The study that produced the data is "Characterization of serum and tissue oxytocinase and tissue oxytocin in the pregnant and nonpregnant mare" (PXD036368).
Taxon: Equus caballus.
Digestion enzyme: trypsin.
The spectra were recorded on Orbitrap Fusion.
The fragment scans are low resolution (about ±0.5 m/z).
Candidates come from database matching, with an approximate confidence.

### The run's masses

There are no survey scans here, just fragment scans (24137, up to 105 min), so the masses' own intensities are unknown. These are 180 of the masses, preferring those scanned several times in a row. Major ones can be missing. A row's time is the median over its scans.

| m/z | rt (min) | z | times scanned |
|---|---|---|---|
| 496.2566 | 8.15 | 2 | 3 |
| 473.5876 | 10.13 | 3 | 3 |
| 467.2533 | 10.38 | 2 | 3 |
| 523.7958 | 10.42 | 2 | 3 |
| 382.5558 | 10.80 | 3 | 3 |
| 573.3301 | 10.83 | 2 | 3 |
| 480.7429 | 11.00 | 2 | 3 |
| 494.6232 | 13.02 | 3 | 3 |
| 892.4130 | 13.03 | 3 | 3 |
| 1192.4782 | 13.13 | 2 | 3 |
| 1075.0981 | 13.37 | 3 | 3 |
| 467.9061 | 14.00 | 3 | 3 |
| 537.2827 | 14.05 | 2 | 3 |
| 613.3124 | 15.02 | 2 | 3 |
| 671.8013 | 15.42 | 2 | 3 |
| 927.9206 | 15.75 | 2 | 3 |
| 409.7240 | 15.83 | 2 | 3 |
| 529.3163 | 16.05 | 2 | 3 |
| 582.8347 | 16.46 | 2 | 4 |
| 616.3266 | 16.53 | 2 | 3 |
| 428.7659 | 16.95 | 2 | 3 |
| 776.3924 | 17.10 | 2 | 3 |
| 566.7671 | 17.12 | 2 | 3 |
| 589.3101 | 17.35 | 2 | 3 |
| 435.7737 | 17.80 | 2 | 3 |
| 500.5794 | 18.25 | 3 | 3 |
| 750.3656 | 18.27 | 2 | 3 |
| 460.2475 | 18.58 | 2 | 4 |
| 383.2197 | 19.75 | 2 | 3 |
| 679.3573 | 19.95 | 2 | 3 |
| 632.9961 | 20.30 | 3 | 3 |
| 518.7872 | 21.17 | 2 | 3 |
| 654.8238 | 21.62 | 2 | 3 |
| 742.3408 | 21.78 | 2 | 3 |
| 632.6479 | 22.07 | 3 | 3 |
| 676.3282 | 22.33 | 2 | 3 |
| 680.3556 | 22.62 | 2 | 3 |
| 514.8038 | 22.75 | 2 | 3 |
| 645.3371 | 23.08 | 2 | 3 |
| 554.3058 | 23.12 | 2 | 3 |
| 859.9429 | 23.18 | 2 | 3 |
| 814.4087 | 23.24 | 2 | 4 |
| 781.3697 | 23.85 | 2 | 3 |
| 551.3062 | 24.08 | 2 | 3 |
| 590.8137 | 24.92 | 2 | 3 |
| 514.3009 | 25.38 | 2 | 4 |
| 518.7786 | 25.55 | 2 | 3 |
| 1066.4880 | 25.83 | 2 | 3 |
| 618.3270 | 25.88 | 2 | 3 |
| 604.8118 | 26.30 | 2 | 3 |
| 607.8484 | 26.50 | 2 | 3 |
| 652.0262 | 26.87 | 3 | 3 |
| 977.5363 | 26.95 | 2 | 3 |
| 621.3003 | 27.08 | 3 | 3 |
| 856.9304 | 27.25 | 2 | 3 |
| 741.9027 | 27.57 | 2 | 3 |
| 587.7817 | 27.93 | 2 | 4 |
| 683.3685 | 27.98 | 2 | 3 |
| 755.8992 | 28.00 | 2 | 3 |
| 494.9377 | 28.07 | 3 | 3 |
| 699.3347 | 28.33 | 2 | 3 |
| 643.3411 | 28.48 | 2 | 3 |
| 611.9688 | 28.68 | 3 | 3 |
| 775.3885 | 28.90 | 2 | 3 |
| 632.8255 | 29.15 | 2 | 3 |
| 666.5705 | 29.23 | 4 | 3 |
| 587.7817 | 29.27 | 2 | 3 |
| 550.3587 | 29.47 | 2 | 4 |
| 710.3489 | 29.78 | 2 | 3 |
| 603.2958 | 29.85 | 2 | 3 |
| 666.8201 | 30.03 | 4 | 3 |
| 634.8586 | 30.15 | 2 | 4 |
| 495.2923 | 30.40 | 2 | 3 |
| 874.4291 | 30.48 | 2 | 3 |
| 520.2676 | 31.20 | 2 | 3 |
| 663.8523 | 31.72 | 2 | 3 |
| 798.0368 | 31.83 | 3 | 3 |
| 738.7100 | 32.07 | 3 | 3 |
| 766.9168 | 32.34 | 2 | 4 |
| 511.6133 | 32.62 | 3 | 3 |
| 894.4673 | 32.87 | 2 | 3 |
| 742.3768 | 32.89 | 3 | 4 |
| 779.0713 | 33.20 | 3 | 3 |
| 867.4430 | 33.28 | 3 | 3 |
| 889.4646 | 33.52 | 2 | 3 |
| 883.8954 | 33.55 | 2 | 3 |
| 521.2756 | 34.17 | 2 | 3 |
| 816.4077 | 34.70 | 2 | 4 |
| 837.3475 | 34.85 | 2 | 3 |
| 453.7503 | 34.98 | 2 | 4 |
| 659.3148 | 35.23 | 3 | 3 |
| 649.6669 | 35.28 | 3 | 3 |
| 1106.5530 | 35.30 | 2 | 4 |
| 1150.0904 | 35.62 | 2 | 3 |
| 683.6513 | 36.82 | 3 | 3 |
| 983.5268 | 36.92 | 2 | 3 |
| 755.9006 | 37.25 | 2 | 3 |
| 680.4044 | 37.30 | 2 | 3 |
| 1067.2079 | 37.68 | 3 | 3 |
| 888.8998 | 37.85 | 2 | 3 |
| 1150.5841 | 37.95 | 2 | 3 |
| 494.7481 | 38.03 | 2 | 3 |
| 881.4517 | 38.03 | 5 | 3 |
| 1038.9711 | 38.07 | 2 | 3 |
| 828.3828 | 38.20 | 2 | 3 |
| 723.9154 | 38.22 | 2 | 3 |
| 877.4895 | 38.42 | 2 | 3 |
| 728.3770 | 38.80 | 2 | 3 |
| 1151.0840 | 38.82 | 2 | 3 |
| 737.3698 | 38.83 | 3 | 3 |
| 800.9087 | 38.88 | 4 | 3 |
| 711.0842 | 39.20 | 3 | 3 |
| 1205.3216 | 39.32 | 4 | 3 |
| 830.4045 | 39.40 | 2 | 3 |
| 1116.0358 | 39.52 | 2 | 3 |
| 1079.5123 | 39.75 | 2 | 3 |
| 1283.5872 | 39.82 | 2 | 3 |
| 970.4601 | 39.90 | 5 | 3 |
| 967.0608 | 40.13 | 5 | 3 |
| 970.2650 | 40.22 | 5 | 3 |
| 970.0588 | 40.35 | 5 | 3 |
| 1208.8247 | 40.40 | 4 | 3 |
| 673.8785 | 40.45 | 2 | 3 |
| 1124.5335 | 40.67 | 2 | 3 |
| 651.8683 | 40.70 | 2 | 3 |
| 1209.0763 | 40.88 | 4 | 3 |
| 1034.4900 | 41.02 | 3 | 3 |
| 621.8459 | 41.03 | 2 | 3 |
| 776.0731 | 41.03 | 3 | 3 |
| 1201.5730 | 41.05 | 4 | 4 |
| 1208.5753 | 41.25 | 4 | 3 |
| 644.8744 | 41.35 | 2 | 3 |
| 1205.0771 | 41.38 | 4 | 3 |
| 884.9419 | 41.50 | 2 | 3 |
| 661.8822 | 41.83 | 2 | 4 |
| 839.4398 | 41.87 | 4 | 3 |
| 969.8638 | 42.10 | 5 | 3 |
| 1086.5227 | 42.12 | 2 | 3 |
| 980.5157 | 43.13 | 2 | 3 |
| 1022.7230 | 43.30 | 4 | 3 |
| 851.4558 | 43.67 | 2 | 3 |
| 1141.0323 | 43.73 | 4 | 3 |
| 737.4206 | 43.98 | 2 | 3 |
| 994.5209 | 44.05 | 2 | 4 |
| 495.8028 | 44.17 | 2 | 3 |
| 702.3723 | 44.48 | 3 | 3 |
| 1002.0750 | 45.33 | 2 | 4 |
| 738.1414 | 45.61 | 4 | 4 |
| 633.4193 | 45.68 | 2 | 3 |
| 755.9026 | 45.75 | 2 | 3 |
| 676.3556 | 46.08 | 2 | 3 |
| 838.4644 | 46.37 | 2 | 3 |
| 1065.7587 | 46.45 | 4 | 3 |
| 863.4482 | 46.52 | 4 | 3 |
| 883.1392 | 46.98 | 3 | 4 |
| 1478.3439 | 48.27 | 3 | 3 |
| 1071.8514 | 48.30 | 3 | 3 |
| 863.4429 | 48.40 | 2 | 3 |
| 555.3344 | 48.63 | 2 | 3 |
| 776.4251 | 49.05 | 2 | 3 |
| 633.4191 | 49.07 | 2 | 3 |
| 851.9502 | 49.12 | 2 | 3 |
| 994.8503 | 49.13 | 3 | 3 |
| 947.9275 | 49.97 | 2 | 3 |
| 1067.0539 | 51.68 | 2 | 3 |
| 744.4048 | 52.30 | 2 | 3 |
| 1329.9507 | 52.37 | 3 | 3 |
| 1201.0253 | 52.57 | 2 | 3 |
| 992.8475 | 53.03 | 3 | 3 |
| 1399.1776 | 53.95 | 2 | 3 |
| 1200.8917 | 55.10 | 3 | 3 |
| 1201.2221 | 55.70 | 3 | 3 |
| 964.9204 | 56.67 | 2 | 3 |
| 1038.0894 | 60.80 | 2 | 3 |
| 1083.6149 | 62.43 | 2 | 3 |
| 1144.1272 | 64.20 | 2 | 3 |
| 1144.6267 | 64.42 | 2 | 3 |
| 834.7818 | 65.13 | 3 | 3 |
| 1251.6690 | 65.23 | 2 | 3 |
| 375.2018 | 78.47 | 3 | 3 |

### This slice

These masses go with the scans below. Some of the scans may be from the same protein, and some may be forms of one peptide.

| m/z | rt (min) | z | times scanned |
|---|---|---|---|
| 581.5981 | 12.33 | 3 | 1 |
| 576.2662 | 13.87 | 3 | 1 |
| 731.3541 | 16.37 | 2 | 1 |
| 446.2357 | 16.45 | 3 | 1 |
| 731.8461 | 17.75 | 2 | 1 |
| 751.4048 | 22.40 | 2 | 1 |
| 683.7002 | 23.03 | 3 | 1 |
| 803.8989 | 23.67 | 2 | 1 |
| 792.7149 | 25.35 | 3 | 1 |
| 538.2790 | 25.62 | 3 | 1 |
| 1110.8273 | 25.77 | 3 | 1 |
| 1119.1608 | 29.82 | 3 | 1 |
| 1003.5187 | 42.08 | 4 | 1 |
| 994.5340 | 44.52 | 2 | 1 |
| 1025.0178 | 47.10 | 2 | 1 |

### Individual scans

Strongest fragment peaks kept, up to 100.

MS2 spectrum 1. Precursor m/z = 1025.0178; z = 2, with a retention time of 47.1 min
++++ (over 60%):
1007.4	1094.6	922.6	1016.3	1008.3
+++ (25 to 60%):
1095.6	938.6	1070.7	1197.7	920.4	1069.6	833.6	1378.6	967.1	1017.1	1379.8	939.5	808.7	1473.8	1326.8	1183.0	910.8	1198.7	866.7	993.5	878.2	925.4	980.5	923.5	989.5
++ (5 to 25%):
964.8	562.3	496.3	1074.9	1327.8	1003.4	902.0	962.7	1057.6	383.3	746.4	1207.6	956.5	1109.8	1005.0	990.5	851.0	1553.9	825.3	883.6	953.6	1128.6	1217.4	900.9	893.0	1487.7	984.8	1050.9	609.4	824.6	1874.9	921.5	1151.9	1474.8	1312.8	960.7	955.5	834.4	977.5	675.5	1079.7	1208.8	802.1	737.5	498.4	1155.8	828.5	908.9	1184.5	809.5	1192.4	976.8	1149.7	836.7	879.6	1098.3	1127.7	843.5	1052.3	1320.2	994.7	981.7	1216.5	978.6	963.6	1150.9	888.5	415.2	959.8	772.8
Identified fragments: y3 (383.3); y4 (496.3); y5 (609.4); y6 (737.5); y8 (922.6); y9 (1069.6); y10 (1197.7); y11 (1326.8); y12 (1473.8); b9 (980.5); b10 (1127.7); b11 (1184.5); b14 (1553.9); b17 (1874.9); prec-H2O++ (1016.3); y8 isotope (923.5); b9 isotope (981.7); y10 isotope (1198.7); y11 isotope (1327.8); y12 isotope (1474.8)
ID: AGTFQAFEQFGQQLLAHR, very high, 99%
Protein: Spectrin alpha chain, non-erythrocytic 1 (SPTAN1, A0A3Q2GZL9)

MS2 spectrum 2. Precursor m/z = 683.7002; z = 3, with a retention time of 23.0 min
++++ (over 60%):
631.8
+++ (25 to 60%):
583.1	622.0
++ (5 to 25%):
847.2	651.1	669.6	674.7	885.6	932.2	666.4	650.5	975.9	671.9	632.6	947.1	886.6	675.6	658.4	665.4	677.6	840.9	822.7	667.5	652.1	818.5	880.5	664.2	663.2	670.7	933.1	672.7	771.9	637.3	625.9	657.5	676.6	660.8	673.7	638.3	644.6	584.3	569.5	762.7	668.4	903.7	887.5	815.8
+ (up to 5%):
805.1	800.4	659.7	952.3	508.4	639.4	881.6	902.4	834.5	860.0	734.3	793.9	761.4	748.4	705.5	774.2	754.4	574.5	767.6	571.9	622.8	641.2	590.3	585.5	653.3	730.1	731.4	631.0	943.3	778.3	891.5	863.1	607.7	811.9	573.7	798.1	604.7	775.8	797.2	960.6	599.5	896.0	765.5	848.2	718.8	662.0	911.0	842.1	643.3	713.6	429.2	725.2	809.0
Identified fragments: y4 (508.4); y5 (637.3); y7 (880.5); y10++ (583.1); y14++ (818.5); y15++ (847.2); y17++ (932.2); y17+++ (622.0); y18++ (975.9); b9 (885.6); y11-H2O++ or y11-NH3++ (631.8); y7 isotope (881.6); b9 isotope (886.6)
ID: VSGLGEKVDVGKDQEFTIK, very high, 99%
Protein: Filamin A (FLNA, F7BH02)

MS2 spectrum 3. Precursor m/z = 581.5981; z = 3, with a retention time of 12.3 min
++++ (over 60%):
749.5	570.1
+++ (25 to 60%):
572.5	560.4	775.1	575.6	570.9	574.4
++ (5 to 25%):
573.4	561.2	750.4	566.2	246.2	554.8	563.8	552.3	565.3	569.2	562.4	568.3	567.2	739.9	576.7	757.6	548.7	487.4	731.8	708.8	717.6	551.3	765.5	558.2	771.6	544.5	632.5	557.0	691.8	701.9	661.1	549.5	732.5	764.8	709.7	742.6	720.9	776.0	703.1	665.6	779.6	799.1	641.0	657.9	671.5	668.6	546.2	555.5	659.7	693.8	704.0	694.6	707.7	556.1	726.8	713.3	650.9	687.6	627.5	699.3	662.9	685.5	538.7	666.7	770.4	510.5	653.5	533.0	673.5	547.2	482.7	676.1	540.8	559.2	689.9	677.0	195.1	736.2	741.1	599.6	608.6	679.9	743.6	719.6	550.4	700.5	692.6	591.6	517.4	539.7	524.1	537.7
Identified fragments: y2 (246.2); y9++ (487.4); y14++ (775.1); b2 (195.1); b7 (770.4); b13++ (691.8); b14++ (749.5); prec-H2O+++ (575.6)
ID: GHAM[+15.9949]VEEGHFAAEDVK, very high, 99%
Protein: Spectrin alpha chain, non-erythrocytic 1 (SPTAN1, A0A3Q2GZL9)

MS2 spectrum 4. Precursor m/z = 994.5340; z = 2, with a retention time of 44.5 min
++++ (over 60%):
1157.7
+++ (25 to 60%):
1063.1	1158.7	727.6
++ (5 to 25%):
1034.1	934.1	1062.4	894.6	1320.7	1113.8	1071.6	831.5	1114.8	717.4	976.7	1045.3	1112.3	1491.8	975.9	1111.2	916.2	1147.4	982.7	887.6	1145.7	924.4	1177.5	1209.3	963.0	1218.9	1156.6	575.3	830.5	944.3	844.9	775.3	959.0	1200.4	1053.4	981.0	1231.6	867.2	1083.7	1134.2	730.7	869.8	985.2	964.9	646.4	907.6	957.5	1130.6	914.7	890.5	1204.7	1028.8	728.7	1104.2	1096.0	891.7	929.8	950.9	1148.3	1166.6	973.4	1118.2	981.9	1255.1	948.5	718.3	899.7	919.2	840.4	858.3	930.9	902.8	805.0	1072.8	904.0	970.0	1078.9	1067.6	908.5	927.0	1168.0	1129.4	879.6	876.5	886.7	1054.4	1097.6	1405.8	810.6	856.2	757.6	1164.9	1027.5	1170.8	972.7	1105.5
Identified fragments: y5 (575.3); y6 (646.4); y7 (717.4); y8 (830.5); y10 (1071.6); y14 (1491.8); y15++ (810.6); y16++ (867.2); b10-H2O (1027.5); y7 isotope (718.3); y10 isotope (1072.8)
ID: IAALQSFADQLIAAGHYAK, high, 90%
Protein: Spectrin alpha chain, non-erythrocytic 1 (SPTAN1, A0A3Q2GZL9)

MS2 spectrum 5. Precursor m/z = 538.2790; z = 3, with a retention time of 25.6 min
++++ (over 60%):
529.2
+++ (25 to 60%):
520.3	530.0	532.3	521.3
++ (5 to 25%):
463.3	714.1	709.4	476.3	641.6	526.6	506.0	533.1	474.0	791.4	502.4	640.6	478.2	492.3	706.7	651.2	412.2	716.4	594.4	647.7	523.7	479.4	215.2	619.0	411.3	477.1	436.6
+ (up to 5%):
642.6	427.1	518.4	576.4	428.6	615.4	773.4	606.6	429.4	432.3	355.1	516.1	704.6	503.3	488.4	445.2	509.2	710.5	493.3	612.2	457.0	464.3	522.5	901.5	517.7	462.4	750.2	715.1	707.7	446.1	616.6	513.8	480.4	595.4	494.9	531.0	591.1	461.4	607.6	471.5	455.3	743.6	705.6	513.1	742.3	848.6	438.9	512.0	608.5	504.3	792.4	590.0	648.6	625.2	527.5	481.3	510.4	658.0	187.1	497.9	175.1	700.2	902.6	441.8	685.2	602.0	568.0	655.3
Identified fragments: y5 (594.4); y6 (709.4); y12++ (714.1); y12+++ (476.3); b7 (791.4); b11++ (641.6); prec-H2O+++ (532.3); y6 isotope (710.5); b7 isotope (792.4)
ID: GEFKELSLDDFKGK, very high, 99%
Protein: Thioredoxin-dependent peroxide reductase, mitochondrial (PRDX3, F6Z7J2)

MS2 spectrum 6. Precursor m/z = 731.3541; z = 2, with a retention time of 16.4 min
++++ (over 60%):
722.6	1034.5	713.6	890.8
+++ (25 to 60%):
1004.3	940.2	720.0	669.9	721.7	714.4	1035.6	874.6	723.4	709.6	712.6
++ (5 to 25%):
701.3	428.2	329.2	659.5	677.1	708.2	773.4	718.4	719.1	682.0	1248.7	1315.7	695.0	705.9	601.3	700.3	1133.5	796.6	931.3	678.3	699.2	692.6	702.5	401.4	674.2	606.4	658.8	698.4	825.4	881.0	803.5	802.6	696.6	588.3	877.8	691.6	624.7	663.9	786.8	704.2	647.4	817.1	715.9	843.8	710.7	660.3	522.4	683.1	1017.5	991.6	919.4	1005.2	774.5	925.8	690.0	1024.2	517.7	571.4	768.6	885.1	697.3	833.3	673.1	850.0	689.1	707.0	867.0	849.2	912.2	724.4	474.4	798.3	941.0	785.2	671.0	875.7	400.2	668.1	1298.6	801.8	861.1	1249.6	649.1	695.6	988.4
Identified fragments: y4 (474.4); y6 (659.5); y7 (773.4); y8 (874.6); y9 (1034.5); y10 (1133.5); y11 (1248.7); y12++ (682.0); b3 (329.2); b4 (428.2); b5 (588.3); b9 (988.4); b12 (1315.7); y9-NH3 (1017.5); b12-NH3 (1298.6); a4 (400.2); prec-H2O++ (722.6); y7 isotope (774.5); y8 isotope (875.7); y9 isotope (1035.6); y11 isotope (1249.6)
ID: VNDVC[+57.0215]TNGQDLVK, very high, 99%
Protein: Spectrin alpha chain, non-erythrocytic 1 (SPTAN1, A0A3Q2GZL9)

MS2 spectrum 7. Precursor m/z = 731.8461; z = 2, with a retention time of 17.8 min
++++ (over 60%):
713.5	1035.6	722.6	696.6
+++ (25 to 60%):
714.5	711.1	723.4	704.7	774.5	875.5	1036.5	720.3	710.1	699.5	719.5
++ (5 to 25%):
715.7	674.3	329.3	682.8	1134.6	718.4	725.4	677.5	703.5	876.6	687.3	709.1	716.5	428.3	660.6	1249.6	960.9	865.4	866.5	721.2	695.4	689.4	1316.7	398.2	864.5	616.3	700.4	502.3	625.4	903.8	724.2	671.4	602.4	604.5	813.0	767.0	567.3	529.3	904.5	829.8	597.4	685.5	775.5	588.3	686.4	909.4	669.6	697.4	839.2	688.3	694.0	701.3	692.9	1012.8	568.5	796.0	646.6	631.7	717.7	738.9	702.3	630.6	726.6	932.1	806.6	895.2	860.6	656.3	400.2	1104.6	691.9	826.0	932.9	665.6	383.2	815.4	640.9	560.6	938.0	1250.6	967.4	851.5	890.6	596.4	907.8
Compared with scan 6, the neutral mass is about 0.98 Da heavier. Shared peaks include scan 6's b3, b4 and b5.
Identified fragments: y5 (602.4); y7 (774.5); y8 (875.5); y9 (1035.6); y10 (1134.6); y11 (1249.6); y11++ (625.4); b3 (329.3); b4 (428.3); b5 (588.3); b6 (689.4); b10 (1104.6); b12 (1316.7); b6-H2O (671.4); prec-H2O++ (722.6); y7 isotope (775.5); y8 isotope (876.6); y9 isotope (1036.5); y11 isotope (1250.6)
ID: VNDVC[+57.0215]TN[+0.9840]GQDLVK, moderate, 80%; or VNDVC[+57.0215]TNGQ[+0.9840]DLVK, very low, 15%
The fragments leave the site open.
Protein: Spectrin alpha chain, non-erythrocytic 1 (SPTAN1, A0A3Q2GZL9)

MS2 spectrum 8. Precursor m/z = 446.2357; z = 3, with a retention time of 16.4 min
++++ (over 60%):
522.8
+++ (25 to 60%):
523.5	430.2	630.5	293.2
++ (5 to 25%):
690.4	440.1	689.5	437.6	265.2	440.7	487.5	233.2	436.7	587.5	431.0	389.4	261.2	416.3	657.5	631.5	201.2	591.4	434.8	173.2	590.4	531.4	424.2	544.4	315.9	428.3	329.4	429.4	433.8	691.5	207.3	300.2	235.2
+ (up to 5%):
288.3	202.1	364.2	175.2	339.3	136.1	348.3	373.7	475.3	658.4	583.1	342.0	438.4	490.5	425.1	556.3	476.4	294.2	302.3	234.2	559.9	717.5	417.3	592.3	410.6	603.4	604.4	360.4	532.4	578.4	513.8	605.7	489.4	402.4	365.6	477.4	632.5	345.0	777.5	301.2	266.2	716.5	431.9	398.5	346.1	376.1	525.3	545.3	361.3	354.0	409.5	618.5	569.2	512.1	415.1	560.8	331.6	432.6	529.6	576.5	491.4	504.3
Identified fragments: y1 (175.2); y5 (603.4); y8++ (487.5); y9++ (522.8); y10++ (587.5); b2 (293.2); b3 (364.2); b7++ (416.3); a2 (265.2)
ID: YEALKEPM[+15.9949]IAR, very high, 98%
Protein: Spectrin alpha chain, non-erythrocytic 1 (SPTAN1, A0A3Q2GZL9)

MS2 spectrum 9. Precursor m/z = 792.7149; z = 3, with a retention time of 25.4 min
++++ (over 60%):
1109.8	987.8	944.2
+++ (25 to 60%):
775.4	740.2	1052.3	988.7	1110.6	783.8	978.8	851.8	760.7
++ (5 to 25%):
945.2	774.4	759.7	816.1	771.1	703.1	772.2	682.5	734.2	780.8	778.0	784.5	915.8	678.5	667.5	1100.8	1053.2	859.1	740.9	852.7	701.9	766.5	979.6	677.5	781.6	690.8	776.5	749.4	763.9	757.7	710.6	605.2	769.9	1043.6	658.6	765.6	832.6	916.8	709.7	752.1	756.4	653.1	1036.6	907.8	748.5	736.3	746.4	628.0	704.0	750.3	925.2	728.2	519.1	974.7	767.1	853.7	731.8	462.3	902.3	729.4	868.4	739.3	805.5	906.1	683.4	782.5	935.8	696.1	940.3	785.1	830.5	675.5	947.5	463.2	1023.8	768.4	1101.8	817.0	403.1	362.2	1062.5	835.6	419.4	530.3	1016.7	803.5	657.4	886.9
Identified fragments: y12++ (667.5); y13++ (703.1); y14++ (759.7); y15++ (816.1); y16++ (851.8); y17++ (915.8); y18++ (944.2); y19++ (987.8); y20++ (1052.3); y20+++ (701.9); y21++ (1109.8); y21+++ (740.2); b4 (403.1); b8 (746.4)
ID: SADESGQALLAAGHYASDEVKEK, very high, 99%
Protein: Spectrin alpha chain, non-erythrocytic 1 (SPTAN1, A0A3Q2GZL9)

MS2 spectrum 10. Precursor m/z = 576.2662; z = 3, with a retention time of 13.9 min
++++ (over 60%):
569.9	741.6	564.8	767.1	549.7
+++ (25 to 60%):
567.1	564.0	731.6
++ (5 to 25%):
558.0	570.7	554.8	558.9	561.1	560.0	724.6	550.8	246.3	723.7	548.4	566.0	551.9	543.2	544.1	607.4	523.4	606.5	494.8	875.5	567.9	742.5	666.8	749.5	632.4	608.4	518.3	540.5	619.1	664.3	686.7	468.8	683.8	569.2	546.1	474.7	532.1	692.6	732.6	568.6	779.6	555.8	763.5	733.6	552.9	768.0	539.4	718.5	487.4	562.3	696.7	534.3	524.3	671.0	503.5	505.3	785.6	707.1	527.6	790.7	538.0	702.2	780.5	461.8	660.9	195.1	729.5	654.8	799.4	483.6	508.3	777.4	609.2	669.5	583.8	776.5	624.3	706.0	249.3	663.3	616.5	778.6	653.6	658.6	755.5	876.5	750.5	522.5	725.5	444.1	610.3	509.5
Against scan 3, this peptide measures about 16.00 Da lighter. The peaks in common include that scan's b2 and y2. Moved by the same mass, divided by the ion's charge: that scan's b14++ to 741.6, y14++ to 767.1.
Identified fragments: y2 (246.3); y5 (561.1); y6 (632.4); y13++ (731.6); y14++ (767.1); b2 (195.1); b10++ (548.4); b14++ (741.6); b14+++ (494.8); y11-H2O++ or b6-H2O (607.4)
ID: GHAMVEEGHFAAEDVK, very high, 99%
Protein: Spectrin alpha chain, non-erythrocytic 1 (SPTAN1, A0A3Q2GZL9)

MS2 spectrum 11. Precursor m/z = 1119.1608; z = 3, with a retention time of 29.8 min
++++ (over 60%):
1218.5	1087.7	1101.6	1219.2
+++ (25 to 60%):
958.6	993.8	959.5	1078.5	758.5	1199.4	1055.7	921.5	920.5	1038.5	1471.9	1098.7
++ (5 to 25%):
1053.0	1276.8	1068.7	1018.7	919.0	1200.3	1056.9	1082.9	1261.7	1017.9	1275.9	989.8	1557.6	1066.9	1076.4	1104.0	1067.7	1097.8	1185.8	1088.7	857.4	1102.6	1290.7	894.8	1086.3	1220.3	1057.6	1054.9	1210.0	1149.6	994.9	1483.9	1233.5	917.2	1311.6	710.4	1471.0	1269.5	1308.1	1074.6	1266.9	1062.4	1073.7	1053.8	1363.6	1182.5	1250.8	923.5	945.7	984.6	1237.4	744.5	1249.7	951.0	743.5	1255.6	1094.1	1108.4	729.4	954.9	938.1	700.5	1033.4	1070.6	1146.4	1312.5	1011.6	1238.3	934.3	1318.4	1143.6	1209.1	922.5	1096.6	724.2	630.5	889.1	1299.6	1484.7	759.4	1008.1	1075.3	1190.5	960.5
Identified fragments: y7 (630.5); y8 (758.5); y9 (857.4); y10 (958.6); y11 (1057.6); y13 (1261.7); y19++ (1018.7); y23++ (1218.5); y25++ (1311.6); y28++ (1483.9); y29++ (1557.6); b8 (920.5); b21++ (1199.4); b23++ (1299.6); b24++ (1363.6); y8 isotope (759.4); y10 isotope (959.5)
ID: IEFDNDADPSSESKEDQ[+0.9840]WM[+15.9949]GVTVQSQGPGGK, high, 85%
Protein: Integrin alpha-6 (ITGA6, A0A9L0SUH9)

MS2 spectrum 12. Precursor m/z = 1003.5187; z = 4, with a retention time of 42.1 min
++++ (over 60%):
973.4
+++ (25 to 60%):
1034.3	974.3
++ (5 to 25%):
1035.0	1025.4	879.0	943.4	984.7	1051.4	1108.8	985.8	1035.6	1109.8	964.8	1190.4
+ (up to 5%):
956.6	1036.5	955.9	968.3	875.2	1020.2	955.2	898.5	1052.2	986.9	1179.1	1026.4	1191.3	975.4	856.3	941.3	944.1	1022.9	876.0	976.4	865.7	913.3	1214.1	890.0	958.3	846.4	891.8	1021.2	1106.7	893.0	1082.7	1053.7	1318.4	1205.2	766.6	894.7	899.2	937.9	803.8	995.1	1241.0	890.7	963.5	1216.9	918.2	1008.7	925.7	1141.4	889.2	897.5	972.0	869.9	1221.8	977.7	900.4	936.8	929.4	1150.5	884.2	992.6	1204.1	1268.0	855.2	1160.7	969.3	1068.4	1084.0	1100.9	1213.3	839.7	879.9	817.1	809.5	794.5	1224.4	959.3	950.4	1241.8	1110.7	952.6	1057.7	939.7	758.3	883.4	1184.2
Identified fragments: y10 (1053.7); y19++ (973.4); y21++ (1051.4); b17++ (984.7); b18-H2O++ or b18-NH3++ (1025.4); b18++ or y29+++ (1034.3)
ID: FVPREEGPYEVEVTYDGVPVPGSPFPLEAVPPTKPSK, high, 90%
Protein: Filamin A (FLNA, F7BH02)

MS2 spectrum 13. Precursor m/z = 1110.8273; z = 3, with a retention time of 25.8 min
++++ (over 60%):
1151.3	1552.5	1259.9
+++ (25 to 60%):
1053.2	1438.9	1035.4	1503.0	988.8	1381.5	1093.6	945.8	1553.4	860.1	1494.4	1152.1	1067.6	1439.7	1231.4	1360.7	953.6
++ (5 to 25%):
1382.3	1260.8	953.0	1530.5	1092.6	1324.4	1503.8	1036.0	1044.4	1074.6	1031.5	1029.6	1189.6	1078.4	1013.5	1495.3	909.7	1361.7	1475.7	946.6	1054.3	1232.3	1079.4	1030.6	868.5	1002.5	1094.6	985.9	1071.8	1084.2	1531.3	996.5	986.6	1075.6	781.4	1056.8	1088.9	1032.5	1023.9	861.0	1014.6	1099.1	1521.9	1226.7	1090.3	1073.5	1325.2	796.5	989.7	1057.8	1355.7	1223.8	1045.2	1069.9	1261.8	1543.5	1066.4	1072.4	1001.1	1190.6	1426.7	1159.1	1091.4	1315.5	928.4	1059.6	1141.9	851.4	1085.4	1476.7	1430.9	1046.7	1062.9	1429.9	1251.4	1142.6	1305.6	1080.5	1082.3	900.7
Identified fragments: y6 (781.4); y7 (868.5); y8 (1031.5); y10 (1189.6); y12 (1360.7); y13 (1475.7); y15++ (860.1); y16++ (909.7); y17++ (953.0); y18++ (988.8); y19++ (1053.2); y21++ (1151.3); y23++ (1259.9); y24++ (1324.4); y25++ (1381.5); y26++ (1438.9); y27++ (1503.0); y28++ (1552.5); y28+++ (1035.4); b11 (1226.7); b13 (1426.7); b17++ (928.4); b18++ (985.9); b12 or b25++ (1355.7); y8 isotope (1032.5); y10 isotope (1190.6); y12 isotope (1361.7); y13 isotope (1476.7)
ID: VQVQDNEGC[+57.0215]PVEASVKDN[+0.9840]GNGTYSC[+57.0215]SYVPR, high, 85%; or VQVQDNEGC[+57.0215]PVEASVKDNGN[+0.9840]GTYSC[+57.0215]SYVPR, very low, 15%
The fragments leave the site open.
Protein: Filamin A (FLNA, F7BH02)

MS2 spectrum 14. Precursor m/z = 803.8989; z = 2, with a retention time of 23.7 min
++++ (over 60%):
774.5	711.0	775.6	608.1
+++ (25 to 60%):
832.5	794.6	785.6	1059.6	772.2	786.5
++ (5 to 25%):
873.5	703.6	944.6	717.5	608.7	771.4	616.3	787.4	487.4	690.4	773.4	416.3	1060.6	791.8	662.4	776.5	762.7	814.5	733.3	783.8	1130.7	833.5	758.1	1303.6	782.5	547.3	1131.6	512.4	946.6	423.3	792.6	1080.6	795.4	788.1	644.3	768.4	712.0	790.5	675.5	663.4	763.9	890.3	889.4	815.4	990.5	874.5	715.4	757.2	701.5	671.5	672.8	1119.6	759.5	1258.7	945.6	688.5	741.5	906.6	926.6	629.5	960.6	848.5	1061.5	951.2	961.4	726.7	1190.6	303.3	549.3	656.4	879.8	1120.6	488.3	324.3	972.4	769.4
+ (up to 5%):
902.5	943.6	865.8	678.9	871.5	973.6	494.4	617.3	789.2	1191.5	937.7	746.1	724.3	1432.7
Identified fragments: y2 (303.3); y3 (416.3); y4 (487.4); y5 (616.3); y6 (717.5); y7 (774.5); y8 (873.5); y9 (944.6); y10 (1059.6); y11 (1130.7); y12 (1258.7); y13++ (703.6); b5 (547.3); b6 (662.4); b7 (733.3); b8 (832.5); b9 (889.4); b10 (990.5); b11 (1119.6); b12 (1190.6); b13 (1303.6); y9-H2O (926.6); b6-H2O (644.3); b7-H2O (715.4); b8-H2O (814.5); b9-H2O (871.5); b10-H2O (972.4); prec-H2O++ (794.6); y4 isotope (488.3); y5 isotope (617.3); y7 isotope (775.6); b8 isotope (833.5); y8 isotope (874.5); y9 isotope (945.6); y10 isotope (1060.6); b11 isotope (1120.6); y11 isotope (1131.6); b12 isotope (1191.5)
ID: ISM[+15.9949]QADAVGTEALQR with an M+1 precursor, high, 90%
Protein: Hemoglobin subunit zeta (HBZ1, P13787) (or a close relative)

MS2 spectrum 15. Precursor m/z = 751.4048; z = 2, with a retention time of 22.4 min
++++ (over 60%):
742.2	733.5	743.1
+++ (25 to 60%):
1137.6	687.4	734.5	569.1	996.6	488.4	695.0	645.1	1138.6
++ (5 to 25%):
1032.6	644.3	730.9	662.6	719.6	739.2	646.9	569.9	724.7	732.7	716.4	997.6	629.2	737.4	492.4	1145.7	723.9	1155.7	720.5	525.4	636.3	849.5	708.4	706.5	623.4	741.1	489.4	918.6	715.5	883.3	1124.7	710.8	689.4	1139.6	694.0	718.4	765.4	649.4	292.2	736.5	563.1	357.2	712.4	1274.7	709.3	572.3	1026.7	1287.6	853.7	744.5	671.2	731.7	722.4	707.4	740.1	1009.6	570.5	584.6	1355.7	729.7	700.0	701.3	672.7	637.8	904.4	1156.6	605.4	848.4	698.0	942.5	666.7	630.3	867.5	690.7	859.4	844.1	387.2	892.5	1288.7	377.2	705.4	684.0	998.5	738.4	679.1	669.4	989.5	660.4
Identified fragments: y7 (918.6); y8 (1032.6); y9 (1145.7); y10 (1274.7); y10++ (637.8); y11++ (695.0); b3 (357.2); b6 (712.4); b8 (1026.7); b9 (1155.7); b11 (1355.7); y5-H2O (644.3); b8-NH3 (1009.6); b9-H2O (1137.6); prec-H2O++ (742.2); b9-H2O isotope (1138.6); b9 isotope (1156.6)
ID: LNELNQKWESLK, very high, 99%
Protein: Spectrin alpha chain, non-erythrocytic 1 (SPTAN1, A0A3Q2GZL9)

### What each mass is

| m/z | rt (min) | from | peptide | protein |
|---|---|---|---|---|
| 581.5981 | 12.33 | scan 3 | GHAM[+15.9949]VEEGHFAAEDVK | SPTAN1 |
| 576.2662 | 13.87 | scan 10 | GHAMVEEGHFAAEDVK | SPTAN1 |
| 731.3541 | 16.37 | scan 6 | VNDVC[+57.0215]TNGQDLVK | SPTAN1 |
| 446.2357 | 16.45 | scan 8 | YEALKEPM[+15.9949]IAR | SPTAN1 |
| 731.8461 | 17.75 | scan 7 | VNDVC[+57.0215]TN[+0.9840]GQDLVK (site uncertain) | SPTAN1 |
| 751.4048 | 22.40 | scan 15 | LNELNQKWESLK | SPTAN1 |
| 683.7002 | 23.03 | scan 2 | VSGLGEKVDVGKDQEFTIK | FLNA |
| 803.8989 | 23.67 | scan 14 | ISM[+15.9949]QADAVGTEALQR with an M+1 precursor | HBZ1 (or a close relative) |
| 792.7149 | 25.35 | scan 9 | SADESGQALLAAGHYASDEVKEK | SPTAN1 |
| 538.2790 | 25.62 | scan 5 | GEFKELSLDDFKGK | PRDX3 |
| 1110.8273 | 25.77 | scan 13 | VQVQDNEGC[+57.0215]PVEASVKDN[+0.9840]GNGTYSC[+57.0215]SYVPR (site uncertain) | FLNA |
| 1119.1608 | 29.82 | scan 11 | IEFDNDADPSSESKEDQ[+0.9840]WM[+15.9949]GVTVQSQGPGGK | ITGA6 |
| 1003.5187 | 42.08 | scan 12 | FVPREEGPYEVEVTYDGVPVPGSPFPLEAVPPTKPSK | FLNA |
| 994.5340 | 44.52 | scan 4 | IAALQSFADQLIAAGHYAK | SPTAN1 |
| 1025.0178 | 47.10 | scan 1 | AGTFQAFEQFGQQLLAHR | SPTAN1 |

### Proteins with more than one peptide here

- Scans 1, 3, 4, 6, 7, 8, 9, 10 and 15: 7 peptides of Spectrin alpha chain, non-erythrocytic 1 (SPTAN1, A0A3Q2GZL9). These scans cover residues 431-453, 778-788, 859-874, 877-888, 1404-1421, 1513-1531 and 1943-1955 of its 2489 residues.
- Scans 2, 12 and 13: 3 peptides of Filamin A (FLNA, F7BH02). These scans cover residues 709-738, 976-994 and 1033-1069 of its 2647 residues.